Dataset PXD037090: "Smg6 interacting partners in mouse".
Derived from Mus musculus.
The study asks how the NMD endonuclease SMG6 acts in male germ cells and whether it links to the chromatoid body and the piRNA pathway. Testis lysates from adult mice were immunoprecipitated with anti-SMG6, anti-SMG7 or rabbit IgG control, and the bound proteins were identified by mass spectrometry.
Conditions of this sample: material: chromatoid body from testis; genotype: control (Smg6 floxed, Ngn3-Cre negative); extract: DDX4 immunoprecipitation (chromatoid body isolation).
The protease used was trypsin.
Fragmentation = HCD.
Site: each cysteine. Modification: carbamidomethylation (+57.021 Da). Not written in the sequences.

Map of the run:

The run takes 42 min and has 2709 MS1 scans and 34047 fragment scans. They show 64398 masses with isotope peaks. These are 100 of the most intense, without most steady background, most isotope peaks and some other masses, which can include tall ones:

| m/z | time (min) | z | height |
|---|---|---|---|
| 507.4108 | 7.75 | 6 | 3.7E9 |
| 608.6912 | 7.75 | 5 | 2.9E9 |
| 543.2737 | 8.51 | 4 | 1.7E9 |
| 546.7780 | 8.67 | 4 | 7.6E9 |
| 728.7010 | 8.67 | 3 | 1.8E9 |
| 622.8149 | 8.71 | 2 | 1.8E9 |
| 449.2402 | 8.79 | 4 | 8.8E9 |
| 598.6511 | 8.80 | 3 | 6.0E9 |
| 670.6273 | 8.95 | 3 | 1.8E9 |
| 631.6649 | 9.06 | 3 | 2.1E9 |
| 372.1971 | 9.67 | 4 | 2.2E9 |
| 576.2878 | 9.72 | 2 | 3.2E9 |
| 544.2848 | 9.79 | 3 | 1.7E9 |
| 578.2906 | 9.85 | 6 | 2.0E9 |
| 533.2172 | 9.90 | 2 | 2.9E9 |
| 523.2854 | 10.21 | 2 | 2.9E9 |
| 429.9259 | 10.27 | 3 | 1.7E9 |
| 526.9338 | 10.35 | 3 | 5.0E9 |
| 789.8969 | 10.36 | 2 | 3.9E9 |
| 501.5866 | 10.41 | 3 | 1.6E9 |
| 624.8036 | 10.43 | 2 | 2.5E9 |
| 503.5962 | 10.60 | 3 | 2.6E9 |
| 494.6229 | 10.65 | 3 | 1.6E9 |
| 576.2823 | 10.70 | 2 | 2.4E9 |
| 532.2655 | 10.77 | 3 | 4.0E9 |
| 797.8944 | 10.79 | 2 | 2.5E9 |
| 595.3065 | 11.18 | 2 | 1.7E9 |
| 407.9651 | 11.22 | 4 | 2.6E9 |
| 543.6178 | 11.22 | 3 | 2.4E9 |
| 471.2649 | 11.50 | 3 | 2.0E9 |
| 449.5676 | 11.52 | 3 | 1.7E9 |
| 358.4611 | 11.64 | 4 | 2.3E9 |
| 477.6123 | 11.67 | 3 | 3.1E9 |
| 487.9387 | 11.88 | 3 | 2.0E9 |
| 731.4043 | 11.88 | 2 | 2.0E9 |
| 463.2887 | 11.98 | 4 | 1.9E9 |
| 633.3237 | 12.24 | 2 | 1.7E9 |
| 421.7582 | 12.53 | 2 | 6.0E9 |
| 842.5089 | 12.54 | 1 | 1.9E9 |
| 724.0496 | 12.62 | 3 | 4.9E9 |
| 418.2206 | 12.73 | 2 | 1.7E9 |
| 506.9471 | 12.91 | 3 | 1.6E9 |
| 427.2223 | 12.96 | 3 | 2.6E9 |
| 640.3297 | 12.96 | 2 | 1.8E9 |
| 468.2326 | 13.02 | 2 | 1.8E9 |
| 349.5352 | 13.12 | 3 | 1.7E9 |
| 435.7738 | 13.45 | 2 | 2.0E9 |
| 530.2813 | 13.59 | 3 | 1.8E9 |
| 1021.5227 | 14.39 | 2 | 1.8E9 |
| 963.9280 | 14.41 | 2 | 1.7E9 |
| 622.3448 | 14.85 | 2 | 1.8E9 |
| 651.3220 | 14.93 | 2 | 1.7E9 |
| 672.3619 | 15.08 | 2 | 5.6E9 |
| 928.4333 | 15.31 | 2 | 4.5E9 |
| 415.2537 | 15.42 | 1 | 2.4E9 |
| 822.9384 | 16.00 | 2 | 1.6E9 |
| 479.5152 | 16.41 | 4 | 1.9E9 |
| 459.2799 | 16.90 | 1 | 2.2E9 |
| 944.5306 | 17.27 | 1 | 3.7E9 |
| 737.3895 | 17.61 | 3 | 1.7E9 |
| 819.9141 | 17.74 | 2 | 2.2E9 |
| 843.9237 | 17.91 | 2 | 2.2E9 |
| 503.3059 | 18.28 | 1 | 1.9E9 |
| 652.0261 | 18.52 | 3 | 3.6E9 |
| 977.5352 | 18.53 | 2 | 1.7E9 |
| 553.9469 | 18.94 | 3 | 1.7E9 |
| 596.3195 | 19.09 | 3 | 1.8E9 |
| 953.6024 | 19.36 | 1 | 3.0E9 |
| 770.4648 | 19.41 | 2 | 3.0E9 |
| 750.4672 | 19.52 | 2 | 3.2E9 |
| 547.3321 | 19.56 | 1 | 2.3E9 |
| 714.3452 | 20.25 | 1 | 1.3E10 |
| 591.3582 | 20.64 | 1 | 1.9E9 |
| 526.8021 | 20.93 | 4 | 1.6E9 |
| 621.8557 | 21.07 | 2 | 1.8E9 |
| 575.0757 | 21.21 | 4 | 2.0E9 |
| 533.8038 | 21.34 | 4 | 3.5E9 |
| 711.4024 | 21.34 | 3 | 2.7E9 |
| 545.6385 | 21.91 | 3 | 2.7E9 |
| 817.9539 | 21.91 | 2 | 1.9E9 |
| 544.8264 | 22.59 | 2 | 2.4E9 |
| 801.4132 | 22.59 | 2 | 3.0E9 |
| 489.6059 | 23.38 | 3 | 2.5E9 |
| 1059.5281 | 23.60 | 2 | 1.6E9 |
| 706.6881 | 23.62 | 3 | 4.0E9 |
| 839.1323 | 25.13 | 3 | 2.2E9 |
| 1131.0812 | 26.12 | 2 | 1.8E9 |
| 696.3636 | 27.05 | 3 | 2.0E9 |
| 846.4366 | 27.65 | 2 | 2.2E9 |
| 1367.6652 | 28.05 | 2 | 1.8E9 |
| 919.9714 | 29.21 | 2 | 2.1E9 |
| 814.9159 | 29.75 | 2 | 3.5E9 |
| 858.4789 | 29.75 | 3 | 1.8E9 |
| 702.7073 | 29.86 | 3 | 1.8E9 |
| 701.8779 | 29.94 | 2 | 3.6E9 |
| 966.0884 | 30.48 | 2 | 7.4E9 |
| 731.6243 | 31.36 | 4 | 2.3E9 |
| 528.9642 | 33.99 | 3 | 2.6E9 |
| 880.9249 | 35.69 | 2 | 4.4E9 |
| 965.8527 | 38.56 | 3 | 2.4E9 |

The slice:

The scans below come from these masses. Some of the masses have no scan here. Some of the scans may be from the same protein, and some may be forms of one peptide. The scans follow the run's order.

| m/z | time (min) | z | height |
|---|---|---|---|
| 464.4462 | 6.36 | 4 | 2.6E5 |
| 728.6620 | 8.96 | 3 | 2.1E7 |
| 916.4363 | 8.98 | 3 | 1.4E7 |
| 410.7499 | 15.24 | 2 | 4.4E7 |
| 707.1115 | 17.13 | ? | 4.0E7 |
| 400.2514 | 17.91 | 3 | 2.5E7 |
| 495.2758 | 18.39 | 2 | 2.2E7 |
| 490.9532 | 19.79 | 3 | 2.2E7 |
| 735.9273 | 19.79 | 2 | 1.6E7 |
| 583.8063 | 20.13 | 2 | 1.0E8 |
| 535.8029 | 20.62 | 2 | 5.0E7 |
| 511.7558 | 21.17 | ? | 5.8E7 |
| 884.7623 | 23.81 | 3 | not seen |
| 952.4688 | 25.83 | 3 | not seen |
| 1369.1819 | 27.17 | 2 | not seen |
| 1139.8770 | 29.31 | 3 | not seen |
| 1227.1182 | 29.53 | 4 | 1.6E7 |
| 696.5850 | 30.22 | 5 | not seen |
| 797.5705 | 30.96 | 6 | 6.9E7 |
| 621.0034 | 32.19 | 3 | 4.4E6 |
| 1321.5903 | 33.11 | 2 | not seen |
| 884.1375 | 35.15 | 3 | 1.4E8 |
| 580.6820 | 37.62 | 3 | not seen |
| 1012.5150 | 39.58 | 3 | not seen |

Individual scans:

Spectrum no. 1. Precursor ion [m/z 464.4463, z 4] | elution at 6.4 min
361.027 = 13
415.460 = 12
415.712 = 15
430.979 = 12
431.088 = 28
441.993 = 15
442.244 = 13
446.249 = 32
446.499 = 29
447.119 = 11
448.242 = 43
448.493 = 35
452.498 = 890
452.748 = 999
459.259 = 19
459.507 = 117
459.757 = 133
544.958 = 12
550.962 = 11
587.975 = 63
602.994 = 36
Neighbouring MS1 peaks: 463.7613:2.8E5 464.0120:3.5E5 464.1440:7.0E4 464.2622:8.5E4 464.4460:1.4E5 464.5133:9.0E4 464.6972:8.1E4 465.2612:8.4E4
Peak labels: no ion series assigned
ID: none found

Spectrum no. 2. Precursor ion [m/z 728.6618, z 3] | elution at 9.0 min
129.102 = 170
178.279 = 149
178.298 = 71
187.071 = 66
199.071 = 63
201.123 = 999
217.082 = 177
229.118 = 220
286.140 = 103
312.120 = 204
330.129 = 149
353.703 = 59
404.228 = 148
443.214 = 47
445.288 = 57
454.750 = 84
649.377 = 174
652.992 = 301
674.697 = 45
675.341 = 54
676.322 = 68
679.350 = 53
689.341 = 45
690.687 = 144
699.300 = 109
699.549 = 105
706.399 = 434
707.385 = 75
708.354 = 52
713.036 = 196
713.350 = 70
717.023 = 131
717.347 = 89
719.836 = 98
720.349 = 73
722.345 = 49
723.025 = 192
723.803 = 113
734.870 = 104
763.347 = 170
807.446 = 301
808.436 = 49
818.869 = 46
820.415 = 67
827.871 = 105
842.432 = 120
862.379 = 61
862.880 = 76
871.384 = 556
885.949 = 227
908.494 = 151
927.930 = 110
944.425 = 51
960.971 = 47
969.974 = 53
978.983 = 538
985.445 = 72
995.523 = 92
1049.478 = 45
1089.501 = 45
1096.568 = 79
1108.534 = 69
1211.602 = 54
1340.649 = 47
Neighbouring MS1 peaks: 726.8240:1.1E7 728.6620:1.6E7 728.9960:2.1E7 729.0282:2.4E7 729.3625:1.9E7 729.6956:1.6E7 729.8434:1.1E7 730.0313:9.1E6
Peak labels:
820.415: y8
1108.534: y10
676.322: y13++
719.836: y14++
763.347: y15++
827.871: y16++
871.384: y17++
927.930: y18++
985.445: y19++
330.129: b3
443.214: b4
129.102: y1-H2O
201.123: y2-NH3
818.869: y16-H2O++
862.379: y17-H2O++
862.880: y17-NH3++
312.120: b3-H2O
ID: (ac)-ATDISESSGADCKGDTKNSAK
Chance of being right: 90%
Alternatives: n/a

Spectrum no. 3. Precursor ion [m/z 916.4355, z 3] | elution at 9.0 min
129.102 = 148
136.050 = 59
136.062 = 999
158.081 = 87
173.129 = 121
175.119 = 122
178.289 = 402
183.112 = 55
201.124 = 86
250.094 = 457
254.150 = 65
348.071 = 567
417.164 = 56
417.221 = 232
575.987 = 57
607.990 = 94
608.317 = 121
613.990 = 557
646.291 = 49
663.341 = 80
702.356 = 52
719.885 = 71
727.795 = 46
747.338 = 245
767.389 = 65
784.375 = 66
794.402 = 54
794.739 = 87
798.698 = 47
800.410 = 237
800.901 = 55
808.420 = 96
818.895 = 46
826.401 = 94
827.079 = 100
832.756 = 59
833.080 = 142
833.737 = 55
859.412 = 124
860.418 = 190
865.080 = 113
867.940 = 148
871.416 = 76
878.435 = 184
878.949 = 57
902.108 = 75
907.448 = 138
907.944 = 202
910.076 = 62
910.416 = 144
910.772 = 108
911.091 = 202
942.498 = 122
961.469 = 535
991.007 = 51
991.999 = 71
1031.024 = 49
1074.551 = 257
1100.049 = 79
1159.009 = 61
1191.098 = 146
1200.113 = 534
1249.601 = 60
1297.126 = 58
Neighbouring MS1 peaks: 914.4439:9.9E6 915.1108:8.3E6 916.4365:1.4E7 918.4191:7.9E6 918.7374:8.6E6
Peak labels: no ion series assigned
ID: no confident match

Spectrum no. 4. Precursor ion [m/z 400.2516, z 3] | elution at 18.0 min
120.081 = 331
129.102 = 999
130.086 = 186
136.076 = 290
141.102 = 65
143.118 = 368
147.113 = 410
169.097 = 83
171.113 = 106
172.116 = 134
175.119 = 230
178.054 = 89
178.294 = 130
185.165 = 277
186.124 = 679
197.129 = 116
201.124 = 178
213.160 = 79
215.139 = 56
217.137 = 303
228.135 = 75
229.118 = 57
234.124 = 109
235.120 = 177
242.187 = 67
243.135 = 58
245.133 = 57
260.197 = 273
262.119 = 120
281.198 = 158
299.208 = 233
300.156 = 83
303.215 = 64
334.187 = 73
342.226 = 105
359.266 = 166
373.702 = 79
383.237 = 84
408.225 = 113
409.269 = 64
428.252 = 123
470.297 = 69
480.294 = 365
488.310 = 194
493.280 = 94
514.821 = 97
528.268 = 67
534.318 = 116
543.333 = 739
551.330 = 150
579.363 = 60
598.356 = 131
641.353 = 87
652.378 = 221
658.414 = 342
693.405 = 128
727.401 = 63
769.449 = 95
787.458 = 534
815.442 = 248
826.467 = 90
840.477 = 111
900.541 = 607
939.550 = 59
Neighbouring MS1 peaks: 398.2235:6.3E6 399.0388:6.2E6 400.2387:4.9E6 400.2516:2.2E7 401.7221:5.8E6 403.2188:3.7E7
Peak labels:
147.113: y1
260.197: y2
359.266: y3
488.310: y4
658.414: y6
787.458: y7
900.541: y8
514.821: y9++
543.333: y10++
171.113: b2
299.208: b3
598.356: b6
840.477: b8
939.550: b9
129.102: y1-H2O
130.086: y1-NH3
242.187: y2-H2O
470.297: y4-H2O
769.449: y7-H2O
281.198: b3-H2O
141.102: b3-H2O++
143.118: a2
185.165: internal VL-CO
186.124: internal GK
201.124: internal EV-CO
213.160: internal VL
215.139: internal IE-CO
229.118: internal EV
243.135: internal IE
300.156: internal IEG
428.252: internal GKIE
ID: IGKIEGLEVLK
Chance of being right: 99%
Alternatives: n/a
Likely also present: MLNFNVPHVK [z=3] - b2 245.133, y3 383.237, y4 480.294, y5 579.363, y6 693.405

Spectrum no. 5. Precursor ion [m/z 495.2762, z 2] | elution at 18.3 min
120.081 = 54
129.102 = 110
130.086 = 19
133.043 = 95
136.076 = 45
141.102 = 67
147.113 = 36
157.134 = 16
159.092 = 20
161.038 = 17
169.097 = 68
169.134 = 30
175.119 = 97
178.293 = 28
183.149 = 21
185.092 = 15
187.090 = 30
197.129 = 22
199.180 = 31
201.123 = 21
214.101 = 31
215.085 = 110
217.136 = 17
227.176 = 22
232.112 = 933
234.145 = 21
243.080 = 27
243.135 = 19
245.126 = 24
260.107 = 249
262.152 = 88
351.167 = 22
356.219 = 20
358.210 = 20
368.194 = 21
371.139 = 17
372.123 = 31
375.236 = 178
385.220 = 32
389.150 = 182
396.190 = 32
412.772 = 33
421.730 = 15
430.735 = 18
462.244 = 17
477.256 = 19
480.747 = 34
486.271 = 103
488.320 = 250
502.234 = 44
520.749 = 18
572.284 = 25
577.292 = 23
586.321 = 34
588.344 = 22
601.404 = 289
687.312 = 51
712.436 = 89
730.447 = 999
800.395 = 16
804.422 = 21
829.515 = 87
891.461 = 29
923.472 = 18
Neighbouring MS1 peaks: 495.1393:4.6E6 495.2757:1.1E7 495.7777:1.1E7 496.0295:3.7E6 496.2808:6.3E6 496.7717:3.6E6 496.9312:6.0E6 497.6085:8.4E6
Peak labels:
175.119: y1
262.152: y2
375.236: y3
488.320: y4
601.404: y5
730.447: y6
829.515: y7
260.107: b2
389.150: b3
502.234: b4
245.126: y2-NH3
358.210: y3-NH3
712.436: y6-H2O
371.139: b3-H2O
133.043: a1
232.112: a2
486.271: prec-H2O++
199.180: internal LL-CO
201.123: internal LS
227.176: internal LL
243.135: internal EL
356.219: internal ELL
ID: CVELLLSR
Chance of being right: 99%
Alternatives: n/a

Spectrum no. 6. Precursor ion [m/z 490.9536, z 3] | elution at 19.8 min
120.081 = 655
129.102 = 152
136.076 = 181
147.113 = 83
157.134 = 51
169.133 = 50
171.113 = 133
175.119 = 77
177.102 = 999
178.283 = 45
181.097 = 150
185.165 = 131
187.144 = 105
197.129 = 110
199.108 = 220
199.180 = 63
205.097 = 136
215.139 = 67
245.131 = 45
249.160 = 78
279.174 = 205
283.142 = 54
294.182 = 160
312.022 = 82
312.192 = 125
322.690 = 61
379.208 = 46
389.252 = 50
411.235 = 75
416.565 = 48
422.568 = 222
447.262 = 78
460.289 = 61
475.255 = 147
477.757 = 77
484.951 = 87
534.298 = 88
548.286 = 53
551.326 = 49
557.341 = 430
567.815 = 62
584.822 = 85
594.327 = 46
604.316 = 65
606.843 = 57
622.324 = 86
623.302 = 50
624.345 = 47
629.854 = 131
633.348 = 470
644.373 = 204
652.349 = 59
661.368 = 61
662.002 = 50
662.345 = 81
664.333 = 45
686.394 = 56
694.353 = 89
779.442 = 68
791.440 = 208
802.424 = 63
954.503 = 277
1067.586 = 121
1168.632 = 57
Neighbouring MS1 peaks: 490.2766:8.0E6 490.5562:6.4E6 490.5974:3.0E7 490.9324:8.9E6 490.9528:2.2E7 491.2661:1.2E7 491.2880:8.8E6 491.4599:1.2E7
Peak labels:
175.119: y1
548.286: y4
661.368: y5
551.326: y9++
606.843: y10-NH3++
484.951: prec-H2O+++
ID: QIQLAQKLEIMR
Chance of being right: 90%
Alternatives: n/a
Likely also present: GFPTIYFSPANKK [z=3] - y1 147.113, b2 205.097, y3 389.252, y4 460.289, y5 557.341, y6 644.373, y7 791.440, y8 954.503, y9 1067.586, y10 1168.632

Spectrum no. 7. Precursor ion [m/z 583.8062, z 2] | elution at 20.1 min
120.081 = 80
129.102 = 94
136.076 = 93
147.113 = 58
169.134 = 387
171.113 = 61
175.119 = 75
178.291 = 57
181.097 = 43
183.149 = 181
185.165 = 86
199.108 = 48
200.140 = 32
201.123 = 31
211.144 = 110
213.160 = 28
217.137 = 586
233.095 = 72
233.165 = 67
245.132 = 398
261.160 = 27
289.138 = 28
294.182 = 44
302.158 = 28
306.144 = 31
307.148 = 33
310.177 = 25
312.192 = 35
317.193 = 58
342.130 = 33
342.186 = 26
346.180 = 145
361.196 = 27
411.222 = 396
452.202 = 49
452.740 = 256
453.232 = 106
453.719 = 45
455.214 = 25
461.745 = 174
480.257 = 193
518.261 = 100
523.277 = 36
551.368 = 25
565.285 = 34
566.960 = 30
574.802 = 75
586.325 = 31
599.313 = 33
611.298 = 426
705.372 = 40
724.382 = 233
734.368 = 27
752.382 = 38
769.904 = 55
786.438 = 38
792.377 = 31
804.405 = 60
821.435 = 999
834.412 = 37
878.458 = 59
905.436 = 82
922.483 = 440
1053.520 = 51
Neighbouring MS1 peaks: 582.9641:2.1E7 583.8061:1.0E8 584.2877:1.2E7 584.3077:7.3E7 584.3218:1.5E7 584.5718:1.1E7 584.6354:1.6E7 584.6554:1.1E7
Peak labels:
175.119: y1
317.193: y3
480.257: y4
611.298: y5
724.382: y6
821.435: y7
411.222: y7++
922.483: y8
461.745: y8++
1053.520: y9
245.132: b2
346.180: b3
804.405: y7-NH3
452.740: y8-H2O++
453.232: y8-NH3++
518.261: y9-H2O++
217.137: a2
574.802: prec-H2O++
171.113: internal TP-CO
181.097: internal TP-H2O
183.149: internal PI-CO
199.108: internal TP
211.144: internal PI
233.095: internal MT
294.182: internal TPI-H2O
306.144: internal YAA
312.192: internal TPI
342.186: internal PIM
136.076: imm(Y)
ID: LMTPIMYAAR
Chance of being right: 99%
Alternatives: n/a

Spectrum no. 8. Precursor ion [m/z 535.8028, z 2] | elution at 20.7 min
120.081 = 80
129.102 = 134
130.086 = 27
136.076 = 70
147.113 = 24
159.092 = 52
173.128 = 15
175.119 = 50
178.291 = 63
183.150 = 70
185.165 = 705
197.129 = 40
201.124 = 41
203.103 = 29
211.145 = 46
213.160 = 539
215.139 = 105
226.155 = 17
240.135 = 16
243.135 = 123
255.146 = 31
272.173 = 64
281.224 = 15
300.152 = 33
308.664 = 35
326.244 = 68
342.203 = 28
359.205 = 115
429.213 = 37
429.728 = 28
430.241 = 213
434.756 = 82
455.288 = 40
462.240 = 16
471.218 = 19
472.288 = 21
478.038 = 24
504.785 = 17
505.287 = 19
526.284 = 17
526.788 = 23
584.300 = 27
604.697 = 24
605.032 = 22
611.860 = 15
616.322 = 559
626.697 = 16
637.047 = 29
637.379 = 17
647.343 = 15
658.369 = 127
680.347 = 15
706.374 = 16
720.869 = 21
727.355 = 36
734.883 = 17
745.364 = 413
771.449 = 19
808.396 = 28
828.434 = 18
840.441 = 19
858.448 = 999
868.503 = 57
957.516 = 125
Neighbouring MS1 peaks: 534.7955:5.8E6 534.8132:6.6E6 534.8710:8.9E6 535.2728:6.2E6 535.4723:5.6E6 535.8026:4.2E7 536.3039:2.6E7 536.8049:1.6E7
Peak labels:
175.119: y1
272.173: y2
359.205: y3
430.241: y4
616.322: y5
308.664: y5++
745.364: y6
858.448: y7
429.728: y7++
957.516: y8
213.160: b2
326.244: b3
455.288: b4
255.146: y2-NH3
300.152: y5-NH3++
727.355: y6-H2O
840.441: y7-H2O
185.165: a2
215.139: internal LE-CO
243.135: internal LE
342.203: internal VLE
429.213: internal LEW
159.092: imm(W)
ID: IVLEWASPR
Chance of being right: 99%
Alternatives: n/a

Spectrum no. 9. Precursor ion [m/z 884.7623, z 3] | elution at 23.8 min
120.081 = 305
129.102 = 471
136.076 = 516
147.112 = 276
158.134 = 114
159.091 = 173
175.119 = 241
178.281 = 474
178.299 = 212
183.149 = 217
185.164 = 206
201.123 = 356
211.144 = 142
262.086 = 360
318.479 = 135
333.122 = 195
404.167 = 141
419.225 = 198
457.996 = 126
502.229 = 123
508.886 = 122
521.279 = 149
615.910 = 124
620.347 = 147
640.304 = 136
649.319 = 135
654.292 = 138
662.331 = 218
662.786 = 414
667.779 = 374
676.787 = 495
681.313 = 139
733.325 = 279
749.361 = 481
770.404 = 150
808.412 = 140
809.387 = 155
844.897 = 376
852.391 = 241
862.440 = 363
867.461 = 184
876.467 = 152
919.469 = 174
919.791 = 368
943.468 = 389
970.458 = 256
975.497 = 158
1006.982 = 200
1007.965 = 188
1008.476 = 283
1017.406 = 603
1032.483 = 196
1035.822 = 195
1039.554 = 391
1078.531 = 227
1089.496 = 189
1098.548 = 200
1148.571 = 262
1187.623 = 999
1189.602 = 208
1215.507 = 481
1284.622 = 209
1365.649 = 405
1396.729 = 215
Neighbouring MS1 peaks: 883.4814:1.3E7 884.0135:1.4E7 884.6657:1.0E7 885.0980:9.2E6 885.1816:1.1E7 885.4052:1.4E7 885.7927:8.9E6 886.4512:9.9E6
Peak labels:
147.112: y1
521.279: y4
620.347: y5
1187.623: y10
1017.406: b8
1215.507: b10
676.787: b11++
733.325: b12++
129.102: y1-H2O
667.779: b11-H2O++
1007.965: b17-H2O++
1008.476: b17-NH3++
159.091: imm(W)
ID: MQNERENDPTHIPLVEEVSTWK
Chance of being right: 90%
Alternatives: n/a

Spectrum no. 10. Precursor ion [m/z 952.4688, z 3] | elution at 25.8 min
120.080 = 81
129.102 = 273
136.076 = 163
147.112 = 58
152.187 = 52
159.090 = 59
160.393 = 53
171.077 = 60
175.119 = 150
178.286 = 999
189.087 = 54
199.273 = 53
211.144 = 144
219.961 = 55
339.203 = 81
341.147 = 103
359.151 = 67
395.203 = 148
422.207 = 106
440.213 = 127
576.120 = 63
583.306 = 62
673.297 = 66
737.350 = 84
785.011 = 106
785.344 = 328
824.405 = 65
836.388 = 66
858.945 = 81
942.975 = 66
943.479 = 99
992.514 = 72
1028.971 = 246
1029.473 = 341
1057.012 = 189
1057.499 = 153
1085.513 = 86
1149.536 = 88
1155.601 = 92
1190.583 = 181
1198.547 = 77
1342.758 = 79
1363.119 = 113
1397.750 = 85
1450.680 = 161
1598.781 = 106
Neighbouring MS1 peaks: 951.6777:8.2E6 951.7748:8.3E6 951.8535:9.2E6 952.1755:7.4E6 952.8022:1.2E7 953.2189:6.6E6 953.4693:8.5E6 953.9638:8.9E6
Peak labels:
147.112: y1
440.213: y8++
1598.781: y15
1028.971: y19++
1085.513: y20++
1190.583: y22++
189.087: b2
129.102: y1-H2O
171.077: b2-H2O
359.151: b4-H2O
1029.473: y19++ iso1
ID: STTSVPLLPNSCPLDVSHAICSIGDSK
Chance of being right: 90%
Alternatives: n/a

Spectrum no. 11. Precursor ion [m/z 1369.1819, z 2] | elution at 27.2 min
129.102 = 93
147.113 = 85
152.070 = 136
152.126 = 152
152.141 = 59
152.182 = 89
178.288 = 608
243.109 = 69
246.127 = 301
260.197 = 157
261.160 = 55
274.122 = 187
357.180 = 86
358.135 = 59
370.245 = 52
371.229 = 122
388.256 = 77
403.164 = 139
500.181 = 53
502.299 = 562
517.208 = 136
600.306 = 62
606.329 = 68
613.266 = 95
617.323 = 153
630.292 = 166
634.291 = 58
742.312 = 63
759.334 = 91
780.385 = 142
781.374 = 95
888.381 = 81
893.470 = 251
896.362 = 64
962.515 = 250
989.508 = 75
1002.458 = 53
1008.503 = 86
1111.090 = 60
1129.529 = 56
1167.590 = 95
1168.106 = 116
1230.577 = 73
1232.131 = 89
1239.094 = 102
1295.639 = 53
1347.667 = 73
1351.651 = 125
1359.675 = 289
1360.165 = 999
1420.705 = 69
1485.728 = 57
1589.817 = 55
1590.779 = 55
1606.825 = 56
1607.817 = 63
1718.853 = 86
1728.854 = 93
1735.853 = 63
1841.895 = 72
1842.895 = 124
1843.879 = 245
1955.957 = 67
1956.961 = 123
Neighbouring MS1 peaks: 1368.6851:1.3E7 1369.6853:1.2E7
Peak labels:
147.113: y1
260.197: y2
388.256: y3
502.299: y4
617.323: y5
780.385: y6
893.470: y7
1008.503: y8
1606.825: y13
989.508: y16++
1167.590: y19++
1232.131: y20++
274.122: b2
403.164: b3
517.208: b4
630.292: b5
759.334: b6
888.381: b7
1728.854: b14
1843.879: b15
1956.961: b16
1239.094: b20++
1295.639: b21++
129.102: y1-H2O
370.245: y3-H2O
371.229: y3-NH3
600.306: y5-NH3
1589.817: y13-NH3
1718.853: y14-NH3
500.181: b4-NH3
613.266: b5-NH3
742.312: b6-NH3
1230.577: b20-NH3++
246.127: a2
1359.675: prec-H2O++
1360.165: prec-NH3++
243.109: internal NQ
358.135: internal DNQ
1607.817: y13 iso1
ID: CIENLEELQ(deam)SLRELDLYDNQIK selected as M+1
Chance of being right: 85%
Alternatives: n/a

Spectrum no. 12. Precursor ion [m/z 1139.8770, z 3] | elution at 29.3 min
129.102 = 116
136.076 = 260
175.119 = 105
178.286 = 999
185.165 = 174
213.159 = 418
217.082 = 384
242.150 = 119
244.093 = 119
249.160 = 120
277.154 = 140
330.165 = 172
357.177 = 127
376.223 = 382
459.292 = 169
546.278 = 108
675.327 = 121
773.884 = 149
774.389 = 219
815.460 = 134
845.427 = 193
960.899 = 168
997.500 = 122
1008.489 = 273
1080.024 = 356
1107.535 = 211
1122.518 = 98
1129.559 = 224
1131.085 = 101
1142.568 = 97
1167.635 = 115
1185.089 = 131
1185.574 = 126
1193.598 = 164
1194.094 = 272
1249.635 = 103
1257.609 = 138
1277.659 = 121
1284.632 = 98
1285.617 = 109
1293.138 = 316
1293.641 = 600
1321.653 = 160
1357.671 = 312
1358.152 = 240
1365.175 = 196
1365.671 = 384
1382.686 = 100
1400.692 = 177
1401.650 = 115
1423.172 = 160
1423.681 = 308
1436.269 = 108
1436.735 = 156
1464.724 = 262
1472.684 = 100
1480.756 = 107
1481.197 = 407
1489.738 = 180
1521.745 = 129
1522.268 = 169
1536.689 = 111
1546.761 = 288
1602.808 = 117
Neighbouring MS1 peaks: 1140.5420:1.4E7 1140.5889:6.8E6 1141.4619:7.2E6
Peak labels:
459.292: y4
815.460: y7
1080.024: y19++
1129.559: y20++
1193.598: y21++
1257.609: y22++
1293.138: y23++
1357.671: y24++
1423.172: y25++
217.082: b2
330.165: b3
129.102: y1-H2O
1185.089: y21-NH3++
1284.632: y23-NH3++
357.177: internal LQD
1194.094: y21++ iso1
1293.641: y23++ iso1
1423.681: y25++ iso1
ID: SELQDMEAQQVSEAESAREQLQDLQDQIAK
Chance of being right: 90%
Alternatives: n/a

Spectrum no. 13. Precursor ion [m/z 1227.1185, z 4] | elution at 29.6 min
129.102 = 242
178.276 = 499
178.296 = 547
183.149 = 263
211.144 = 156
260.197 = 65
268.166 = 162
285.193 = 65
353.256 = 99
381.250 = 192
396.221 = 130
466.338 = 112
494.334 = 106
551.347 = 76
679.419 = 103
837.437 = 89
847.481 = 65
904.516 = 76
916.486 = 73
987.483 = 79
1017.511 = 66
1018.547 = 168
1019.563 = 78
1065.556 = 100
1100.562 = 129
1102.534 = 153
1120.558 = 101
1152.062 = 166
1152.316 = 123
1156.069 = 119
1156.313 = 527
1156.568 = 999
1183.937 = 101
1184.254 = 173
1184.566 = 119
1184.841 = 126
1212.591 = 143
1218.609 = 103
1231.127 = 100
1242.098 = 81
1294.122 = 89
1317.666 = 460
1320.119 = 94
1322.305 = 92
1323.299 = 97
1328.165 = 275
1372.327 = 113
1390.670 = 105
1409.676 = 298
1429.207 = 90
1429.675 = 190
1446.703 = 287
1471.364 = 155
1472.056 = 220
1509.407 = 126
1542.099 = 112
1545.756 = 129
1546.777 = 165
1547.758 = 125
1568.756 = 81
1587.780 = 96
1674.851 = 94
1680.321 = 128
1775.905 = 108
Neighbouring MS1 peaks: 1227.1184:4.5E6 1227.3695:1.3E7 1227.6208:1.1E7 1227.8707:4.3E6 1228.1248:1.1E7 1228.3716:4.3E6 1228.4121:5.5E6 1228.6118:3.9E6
Peak labels: no ion series assigned
ID: not identified

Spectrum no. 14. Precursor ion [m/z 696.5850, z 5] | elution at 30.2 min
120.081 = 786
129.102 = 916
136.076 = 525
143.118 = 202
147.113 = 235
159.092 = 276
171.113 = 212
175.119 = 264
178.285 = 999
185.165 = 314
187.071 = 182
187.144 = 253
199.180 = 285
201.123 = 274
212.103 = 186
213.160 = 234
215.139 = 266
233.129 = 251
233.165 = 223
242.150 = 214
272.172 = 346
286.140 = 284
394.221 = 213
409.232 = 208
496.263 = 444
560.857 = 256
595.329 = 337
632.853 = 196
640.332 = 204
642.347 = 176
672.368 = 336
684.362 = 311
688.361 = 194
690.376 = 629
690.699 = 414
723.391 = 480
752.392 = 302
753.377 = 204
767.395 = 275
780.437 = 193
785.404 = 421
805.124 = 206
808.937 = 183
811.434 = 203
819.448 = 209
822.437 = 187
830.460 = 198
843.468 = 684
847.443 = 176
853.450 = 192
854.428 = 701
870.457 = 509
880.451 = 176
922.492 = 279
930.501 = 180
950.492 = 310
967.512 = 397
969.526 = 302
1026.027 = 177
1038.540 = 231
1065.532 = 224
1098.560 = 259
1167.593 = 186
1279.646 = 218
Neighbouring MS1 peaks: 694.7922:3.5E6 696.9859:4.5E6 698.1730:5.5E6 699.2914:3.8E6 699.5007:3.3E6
Peak labels:
175.119: y1
272.172: y2
409.232: y3
496.263: y4
595.329: y5
723.391: y6
870.457: y7
969.526: y8
1098.560: y9
819.448: y14++
843.468: y22+++
690.376: b6
394.221: b7++
950.492: b8
632.853: y11-H2O++
672.368: b6-H2O
120.081: imm(F)
136.076: imm(Y)
ID: FKVDLSPYPTISHINKELLALEVFQVSHPR selected as M+1
Chance of being right: 85%
Alternatives: n/a

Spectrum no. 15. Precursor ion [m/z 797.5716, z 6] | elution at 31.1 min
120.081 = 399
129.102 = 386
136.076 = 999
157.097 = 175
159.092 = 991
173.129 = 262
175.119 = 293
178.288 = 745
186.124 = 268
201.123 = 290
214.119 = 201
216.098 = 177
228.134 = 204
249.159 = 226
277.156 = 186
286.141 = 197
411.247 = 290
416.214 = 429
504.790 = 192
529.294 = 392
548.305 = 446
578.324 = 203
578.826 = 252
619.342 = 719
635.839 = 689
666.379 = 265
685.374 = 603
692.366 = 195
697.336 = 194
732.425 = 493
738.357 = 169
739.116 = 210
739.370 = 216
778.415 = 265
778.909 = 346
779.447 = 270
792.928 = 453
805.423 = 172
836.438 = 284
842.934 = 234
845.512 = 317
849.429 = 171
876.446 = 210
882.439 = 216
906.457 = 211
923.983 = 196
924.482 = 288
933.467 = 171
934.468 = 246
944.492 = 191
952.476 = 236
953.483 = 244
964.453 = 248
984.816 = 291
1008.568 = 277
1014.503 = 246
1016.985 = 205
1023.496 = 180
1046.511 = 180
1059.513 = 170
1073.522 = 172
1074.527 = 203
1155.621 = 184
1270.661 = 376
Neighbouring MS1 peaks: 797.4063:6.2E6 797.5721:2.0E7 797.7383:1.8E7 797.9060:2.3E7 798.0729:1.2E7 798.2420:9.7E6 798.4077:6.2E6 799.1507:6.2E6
Peak labels: no ion series assigned
ID: not identified

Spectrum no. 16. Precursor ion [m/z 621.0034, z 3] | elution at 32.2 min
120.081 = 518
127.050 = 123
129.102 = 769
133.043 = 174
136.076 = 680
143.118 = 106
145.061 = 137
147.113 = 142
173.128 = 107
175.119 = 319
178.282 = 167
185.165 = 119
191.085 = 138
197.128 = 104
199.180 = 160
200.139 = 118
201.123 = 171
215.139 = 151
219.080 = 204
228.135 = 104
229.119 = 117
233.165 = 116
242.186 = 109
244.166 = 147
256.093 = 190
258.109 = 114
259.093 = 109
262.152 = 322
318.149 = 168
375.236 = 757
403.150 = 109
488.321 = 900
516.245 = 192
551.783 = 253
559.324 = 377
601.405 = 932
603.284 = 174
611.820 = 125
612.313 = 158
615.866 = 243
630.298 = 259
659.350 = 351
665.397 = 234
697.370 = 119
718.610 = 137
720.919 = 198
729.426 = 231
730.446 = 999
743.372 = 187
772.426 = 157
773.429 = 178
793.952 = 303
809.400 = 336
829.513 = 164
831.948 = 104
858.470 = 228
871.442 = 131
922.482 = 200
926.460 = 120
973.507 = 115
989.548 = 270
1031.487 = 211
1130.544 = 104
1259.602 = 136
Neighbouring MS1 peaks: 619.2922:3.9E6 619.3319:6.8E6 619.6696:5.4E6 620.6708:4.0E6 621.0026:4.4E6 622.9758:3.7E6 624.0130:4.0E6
Peak labels:
175.119: y1
262.152: y2
375.236: y3
488.321: y4
601.405: y5
730.446: y6
829.513: y7
989.548: y8
559.324: y9++
615.866: y10++
665.397: y11++
729.426: y12++
793.952: y13++
858.470: y14++
145.061: b2
403.150: b4
871.442: b8
1031.487: b9
516.245: b9++
1130.544: b10
1259.602: b11
630.298: b11++
720.919: y12-NH3++
127.050: b2-H2O
256.093: b3-H2O
173.128: internal LS-CO
200.139: internal QV-CO
201.123: internal LS
228.135: internal QV
229.119: internal VE
242.186: internal LK
258.109: internal EQ
259.093: internal EE
133.043: imm(C(cam))
ID: GSEEQVLKCVELLLSR selected as M+1
Chance of being right: 99%
Alternatives: n/a

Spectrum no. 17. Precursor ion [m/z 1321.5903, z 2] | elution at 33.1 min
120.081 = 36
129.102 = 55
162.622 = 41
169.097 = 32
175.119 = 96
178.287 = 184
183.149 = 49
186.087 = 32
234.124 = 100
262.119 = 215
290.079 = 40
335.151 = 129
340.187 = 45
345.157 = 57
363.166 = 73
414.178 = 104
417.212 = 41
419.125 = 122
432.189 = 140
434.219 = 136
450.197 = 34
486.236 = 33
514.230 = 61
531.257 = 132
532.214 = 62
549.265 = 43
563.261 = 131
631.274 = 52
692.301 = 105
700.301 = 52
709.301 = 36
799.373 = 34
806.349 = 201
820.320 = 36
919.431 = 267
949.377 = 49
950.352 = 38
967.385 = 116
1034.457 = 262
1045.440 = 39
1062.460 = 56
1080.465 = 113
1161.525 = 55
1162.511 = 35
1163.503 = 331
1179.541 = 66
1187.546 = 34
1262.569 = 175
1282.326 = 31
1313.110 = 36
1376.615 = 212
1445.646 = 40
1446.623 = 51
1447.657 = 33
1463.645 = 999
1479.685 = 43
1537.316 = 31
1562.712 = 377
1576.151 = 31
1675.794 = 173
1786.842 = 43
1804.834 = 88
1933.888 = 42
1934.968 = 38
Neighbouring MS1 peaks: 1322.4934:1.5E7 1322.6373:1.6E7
Peak labels:
175.119: y1
335.151: y2
434.219: y3
563.261: y4
692.301: y5
806.349: y6
919.431: y7
1034.457: y8
1163.503: y9
1262.569: y10
1376.615: y11
1463.645: y12
1562.712: y13
1675.794: y14
1804.834: y15
1933.888: y16
262.119: b2
363.166: b3
450.197: b4
549.265: b5
709.301: b6
967.385: b8
1080.465: b9
1179.541: b10
1479.685: b13
1445.646: y12-H2O
1446.623: y12-NH3
1786.842: y15-H2O
345.157: b3-H2O
432.189: b4-H2O
531.257: b5-H2O
820.320: b7-H2O
949.377: b8-H2O
950.352: b8-NH3
1062.460: b9-H2O
1161.525: b10-H2O
1162.511: b10-NH3
234.124: a2
290.079: internal CE
419.125: internal CEE
120.081: imm(F)
ID: NFTSVCEELVSNVEDLNEEVCR
Chance of being right: 99%
Alternatives: n/a

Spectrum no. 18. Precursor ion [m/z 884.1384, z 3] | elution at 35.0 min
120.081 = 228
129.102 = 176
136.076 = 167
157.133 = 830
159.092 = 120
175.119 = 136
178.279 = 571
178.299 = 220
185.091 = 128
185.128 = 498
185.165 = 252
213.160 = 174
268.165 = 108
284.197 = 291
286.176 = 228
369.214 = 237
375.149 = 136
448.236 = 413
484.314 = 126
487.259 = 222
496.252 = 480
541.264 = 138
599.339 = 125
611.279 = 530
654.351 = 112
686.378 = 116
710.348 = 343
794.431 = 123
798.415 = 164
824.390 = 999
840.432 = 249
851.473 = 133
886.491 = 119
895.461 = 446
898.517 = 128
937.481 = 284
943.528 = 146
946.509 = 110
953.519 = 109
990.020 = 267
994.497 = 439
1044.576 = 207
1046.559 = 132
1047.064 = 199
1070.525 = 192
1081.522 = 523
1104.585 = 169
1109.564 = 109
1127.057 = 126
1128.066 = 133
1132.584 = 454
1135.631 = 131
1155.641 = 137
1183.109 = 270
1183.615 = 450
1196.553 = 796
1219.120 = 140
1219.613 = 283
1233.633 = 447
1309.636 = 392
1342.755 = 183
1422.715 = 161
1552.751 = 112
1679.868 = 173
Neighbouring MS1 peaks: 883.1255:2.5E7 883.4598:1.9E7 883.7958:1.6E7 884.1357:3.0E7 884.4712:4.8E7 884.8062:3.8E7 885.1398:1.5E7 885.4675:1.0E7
Peak labels:
175.119: y1
496.252: y4
611.279: y5
710.348: y6
824.390: y7
937.481: y8
994.497: y9
1081.522: y10
541.264: y10++
1196.553: y11
1309.636: y12
1422.715: y13
1679.868: y15
840.432: y15++
946.509: y17++
990.020: y18++
1046.559: y19++
1132.584: y21++
1183.109: y22++
1233.633: y23++
185.128: b2
286.176: b3
268.165: b3-H2O
369.214: b4-H2O
654.351: b7-H2O
953.519: b10-H2O
157.133: a2
375.149: internal TTGD
484.314: internal KELL
120.081: imm(F)
1047.064: y19++ iso1
1183.615: y22++ iso1
ID: ALTTGDISLVKELLDSGINVDSSFR
Chance of being right: 99%
Alternatives: n/a
Likely also present: LVALLDTLDRWIDETPPVDQPSR [z=3] - b2 213.160, b3 284.197, y4 487.259, y7 798.415, y8 895.461

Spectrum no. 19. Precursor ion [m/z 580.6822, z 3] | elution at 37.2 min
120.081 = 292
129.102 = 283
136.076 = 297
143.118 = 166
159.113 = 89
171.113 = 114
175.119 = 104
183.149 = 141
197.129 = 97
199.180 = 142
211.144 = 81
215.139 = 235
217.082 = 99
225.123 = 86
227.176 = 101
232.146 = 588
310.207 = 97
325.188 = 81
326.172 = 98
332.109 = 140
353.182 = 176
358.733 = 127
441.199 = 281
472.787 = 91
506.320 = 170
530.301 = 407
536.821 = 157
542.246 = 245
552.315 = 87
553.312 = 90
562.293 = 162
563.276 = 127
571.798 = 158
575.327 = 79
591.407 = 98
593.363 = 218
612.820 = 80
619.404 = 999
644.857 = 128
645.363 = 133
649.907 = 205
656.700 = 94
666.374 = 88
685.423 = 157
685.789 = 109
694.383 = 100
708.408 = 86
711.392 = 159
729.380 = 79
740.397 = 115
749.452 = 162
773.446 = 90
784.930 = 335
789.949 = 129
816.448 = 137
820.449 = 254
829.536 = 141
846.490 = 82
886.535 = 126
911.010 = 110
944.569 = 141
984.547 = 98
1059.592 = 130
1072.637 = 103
Peak labels:
175.119: y1
773.446: y6
886.535: y7
1072.637: y9
536.821: y9++
593.363: y10++
649.907: y11++
685.423: y12++
749.452: y14++
225.123: b2-H2O
353.182: b4-H2O
215.139: a2
ID: ELGAALLSVLEDLKLR
Chance of being right: 99%
Alternatives: n/a

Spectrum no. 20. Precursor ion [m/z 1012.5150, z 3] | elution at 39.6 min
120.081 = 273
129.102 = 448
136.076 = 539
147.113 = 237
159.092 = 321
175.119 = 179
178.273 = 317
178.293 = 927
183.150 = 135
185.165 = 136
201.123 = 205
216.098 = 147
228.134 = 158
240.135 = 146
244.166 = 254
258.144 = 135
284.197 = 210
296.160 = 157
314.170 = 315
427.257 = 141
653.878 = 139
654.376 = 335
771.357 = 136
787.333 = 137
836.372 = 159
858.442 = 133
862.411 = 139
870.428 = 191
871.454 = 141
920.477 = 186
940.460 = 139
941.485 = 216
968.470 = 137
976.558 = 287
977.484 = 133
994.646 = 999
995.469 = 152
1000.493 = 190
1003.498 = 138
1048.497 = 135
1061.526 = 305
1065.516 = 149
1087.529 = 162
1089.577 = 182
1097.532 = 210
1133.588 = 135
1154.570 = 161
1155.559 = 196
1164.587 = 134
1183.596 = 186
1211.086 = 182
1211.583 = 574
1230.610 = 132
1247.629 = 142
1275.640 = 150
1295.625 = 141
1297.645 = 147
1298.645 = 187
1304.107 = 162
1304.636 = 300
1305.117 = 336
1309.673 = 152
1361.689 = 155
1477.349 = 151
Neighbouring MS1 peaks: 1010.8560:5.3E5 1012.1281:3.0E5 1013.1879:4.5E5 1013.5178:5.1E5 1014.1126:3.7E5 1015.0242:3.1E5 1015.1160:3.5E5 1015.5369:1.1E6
Peak labels: no ion series assigned
ID: none found

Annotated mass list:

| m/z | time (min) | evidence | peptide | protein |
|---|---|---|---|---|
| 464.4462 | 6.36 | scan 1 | not assigned | - |
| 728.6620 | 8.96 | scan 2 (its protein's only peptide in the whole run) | (ac)-ATDISESSGADCKGDTKNSAK | Denr (rests on one peptide) |
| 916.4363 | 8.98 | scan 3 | not assigned | - |
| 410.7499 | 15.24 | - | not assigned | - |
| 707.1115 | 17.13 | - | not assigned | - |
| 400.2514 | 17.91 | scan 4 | IGKIEGLEVLK | Ppp1r7 |
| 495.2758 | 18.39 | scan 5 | CVELLLSR | Asz1 |
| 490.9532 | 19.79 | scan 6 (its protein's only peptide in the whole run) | QIQLAQKLEIMR | Hgs (rests on one peptide) |
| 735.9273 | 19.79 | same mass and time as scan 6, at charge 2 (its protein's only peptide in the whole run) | QIQLAQKLEIMR | Hgs (rests on one peptide) |
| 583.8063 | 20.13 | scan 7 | LMTPIMYAAR | Asz1 |
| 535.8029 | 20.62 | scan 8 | IVLEWASPR | Asz1 |
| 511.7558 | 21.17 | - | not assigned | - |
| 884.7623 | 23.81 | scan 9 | MQNERENDPTHIPLVEEVSTWK | Asz1 |
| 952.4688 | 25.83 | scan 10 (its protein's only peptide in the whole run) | STTSVPLLPNSCPLDVSHAICSIGDSK | Ccin (rests on one peptide) |
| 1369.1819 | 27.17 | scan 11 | CIENLEELQ(deam)SLRELDLYDNQIK selected as M+1 | Ppp1r7 |
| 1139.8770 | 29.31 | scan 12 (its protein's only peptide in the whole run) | SELQDMEAQQVSEAESAREQLQDLQDQIAK | Golga5 (rests on one peptide) |
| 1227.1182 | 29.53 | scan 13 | not assigned | - |
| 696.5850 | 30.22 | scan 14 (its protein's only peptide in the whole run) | FKVDLSPYPTISHINKELLALEVFQVSHPR selected as M+1 | Gstz1 (rests on one peptide) |
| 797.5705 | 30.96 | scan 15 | not assigned | - |
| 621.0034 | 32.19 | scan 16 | GSEEQVLKCVELLLSR selected as M+1 | Asz1 |
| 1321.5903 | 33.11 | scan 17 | NFTSVCEELVSNVEDLNEEVCR | Asz1 |
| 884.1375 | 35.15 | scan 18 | ALTTGDISLVKELLDSGINVDSSFR | Asz1 |
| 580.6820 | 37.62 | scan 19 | ELGAALLSVLEDLKLR | Rbm44 |
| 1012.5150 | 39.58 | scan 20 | not assigned | - |

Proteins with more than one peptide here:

- Scans 4 and 11: 2 peptides of Protein phosphatase 1 regulatory subunit 7 (Ppp1r7, Q3UM45). These scans cover residues 89-99 and 113-134 of its 361 residues.
- Scans 5, 7, 8, 9, 16, 17 and 18: 7 peptides of Ankyrin repeat, SAM and basic leucine zipper domain-containing protein 1 (Asz1, Q8VD46). These scans cover residues 53-77, 123-138, 149-158, 388-418 and 426-447 of its 475 residues.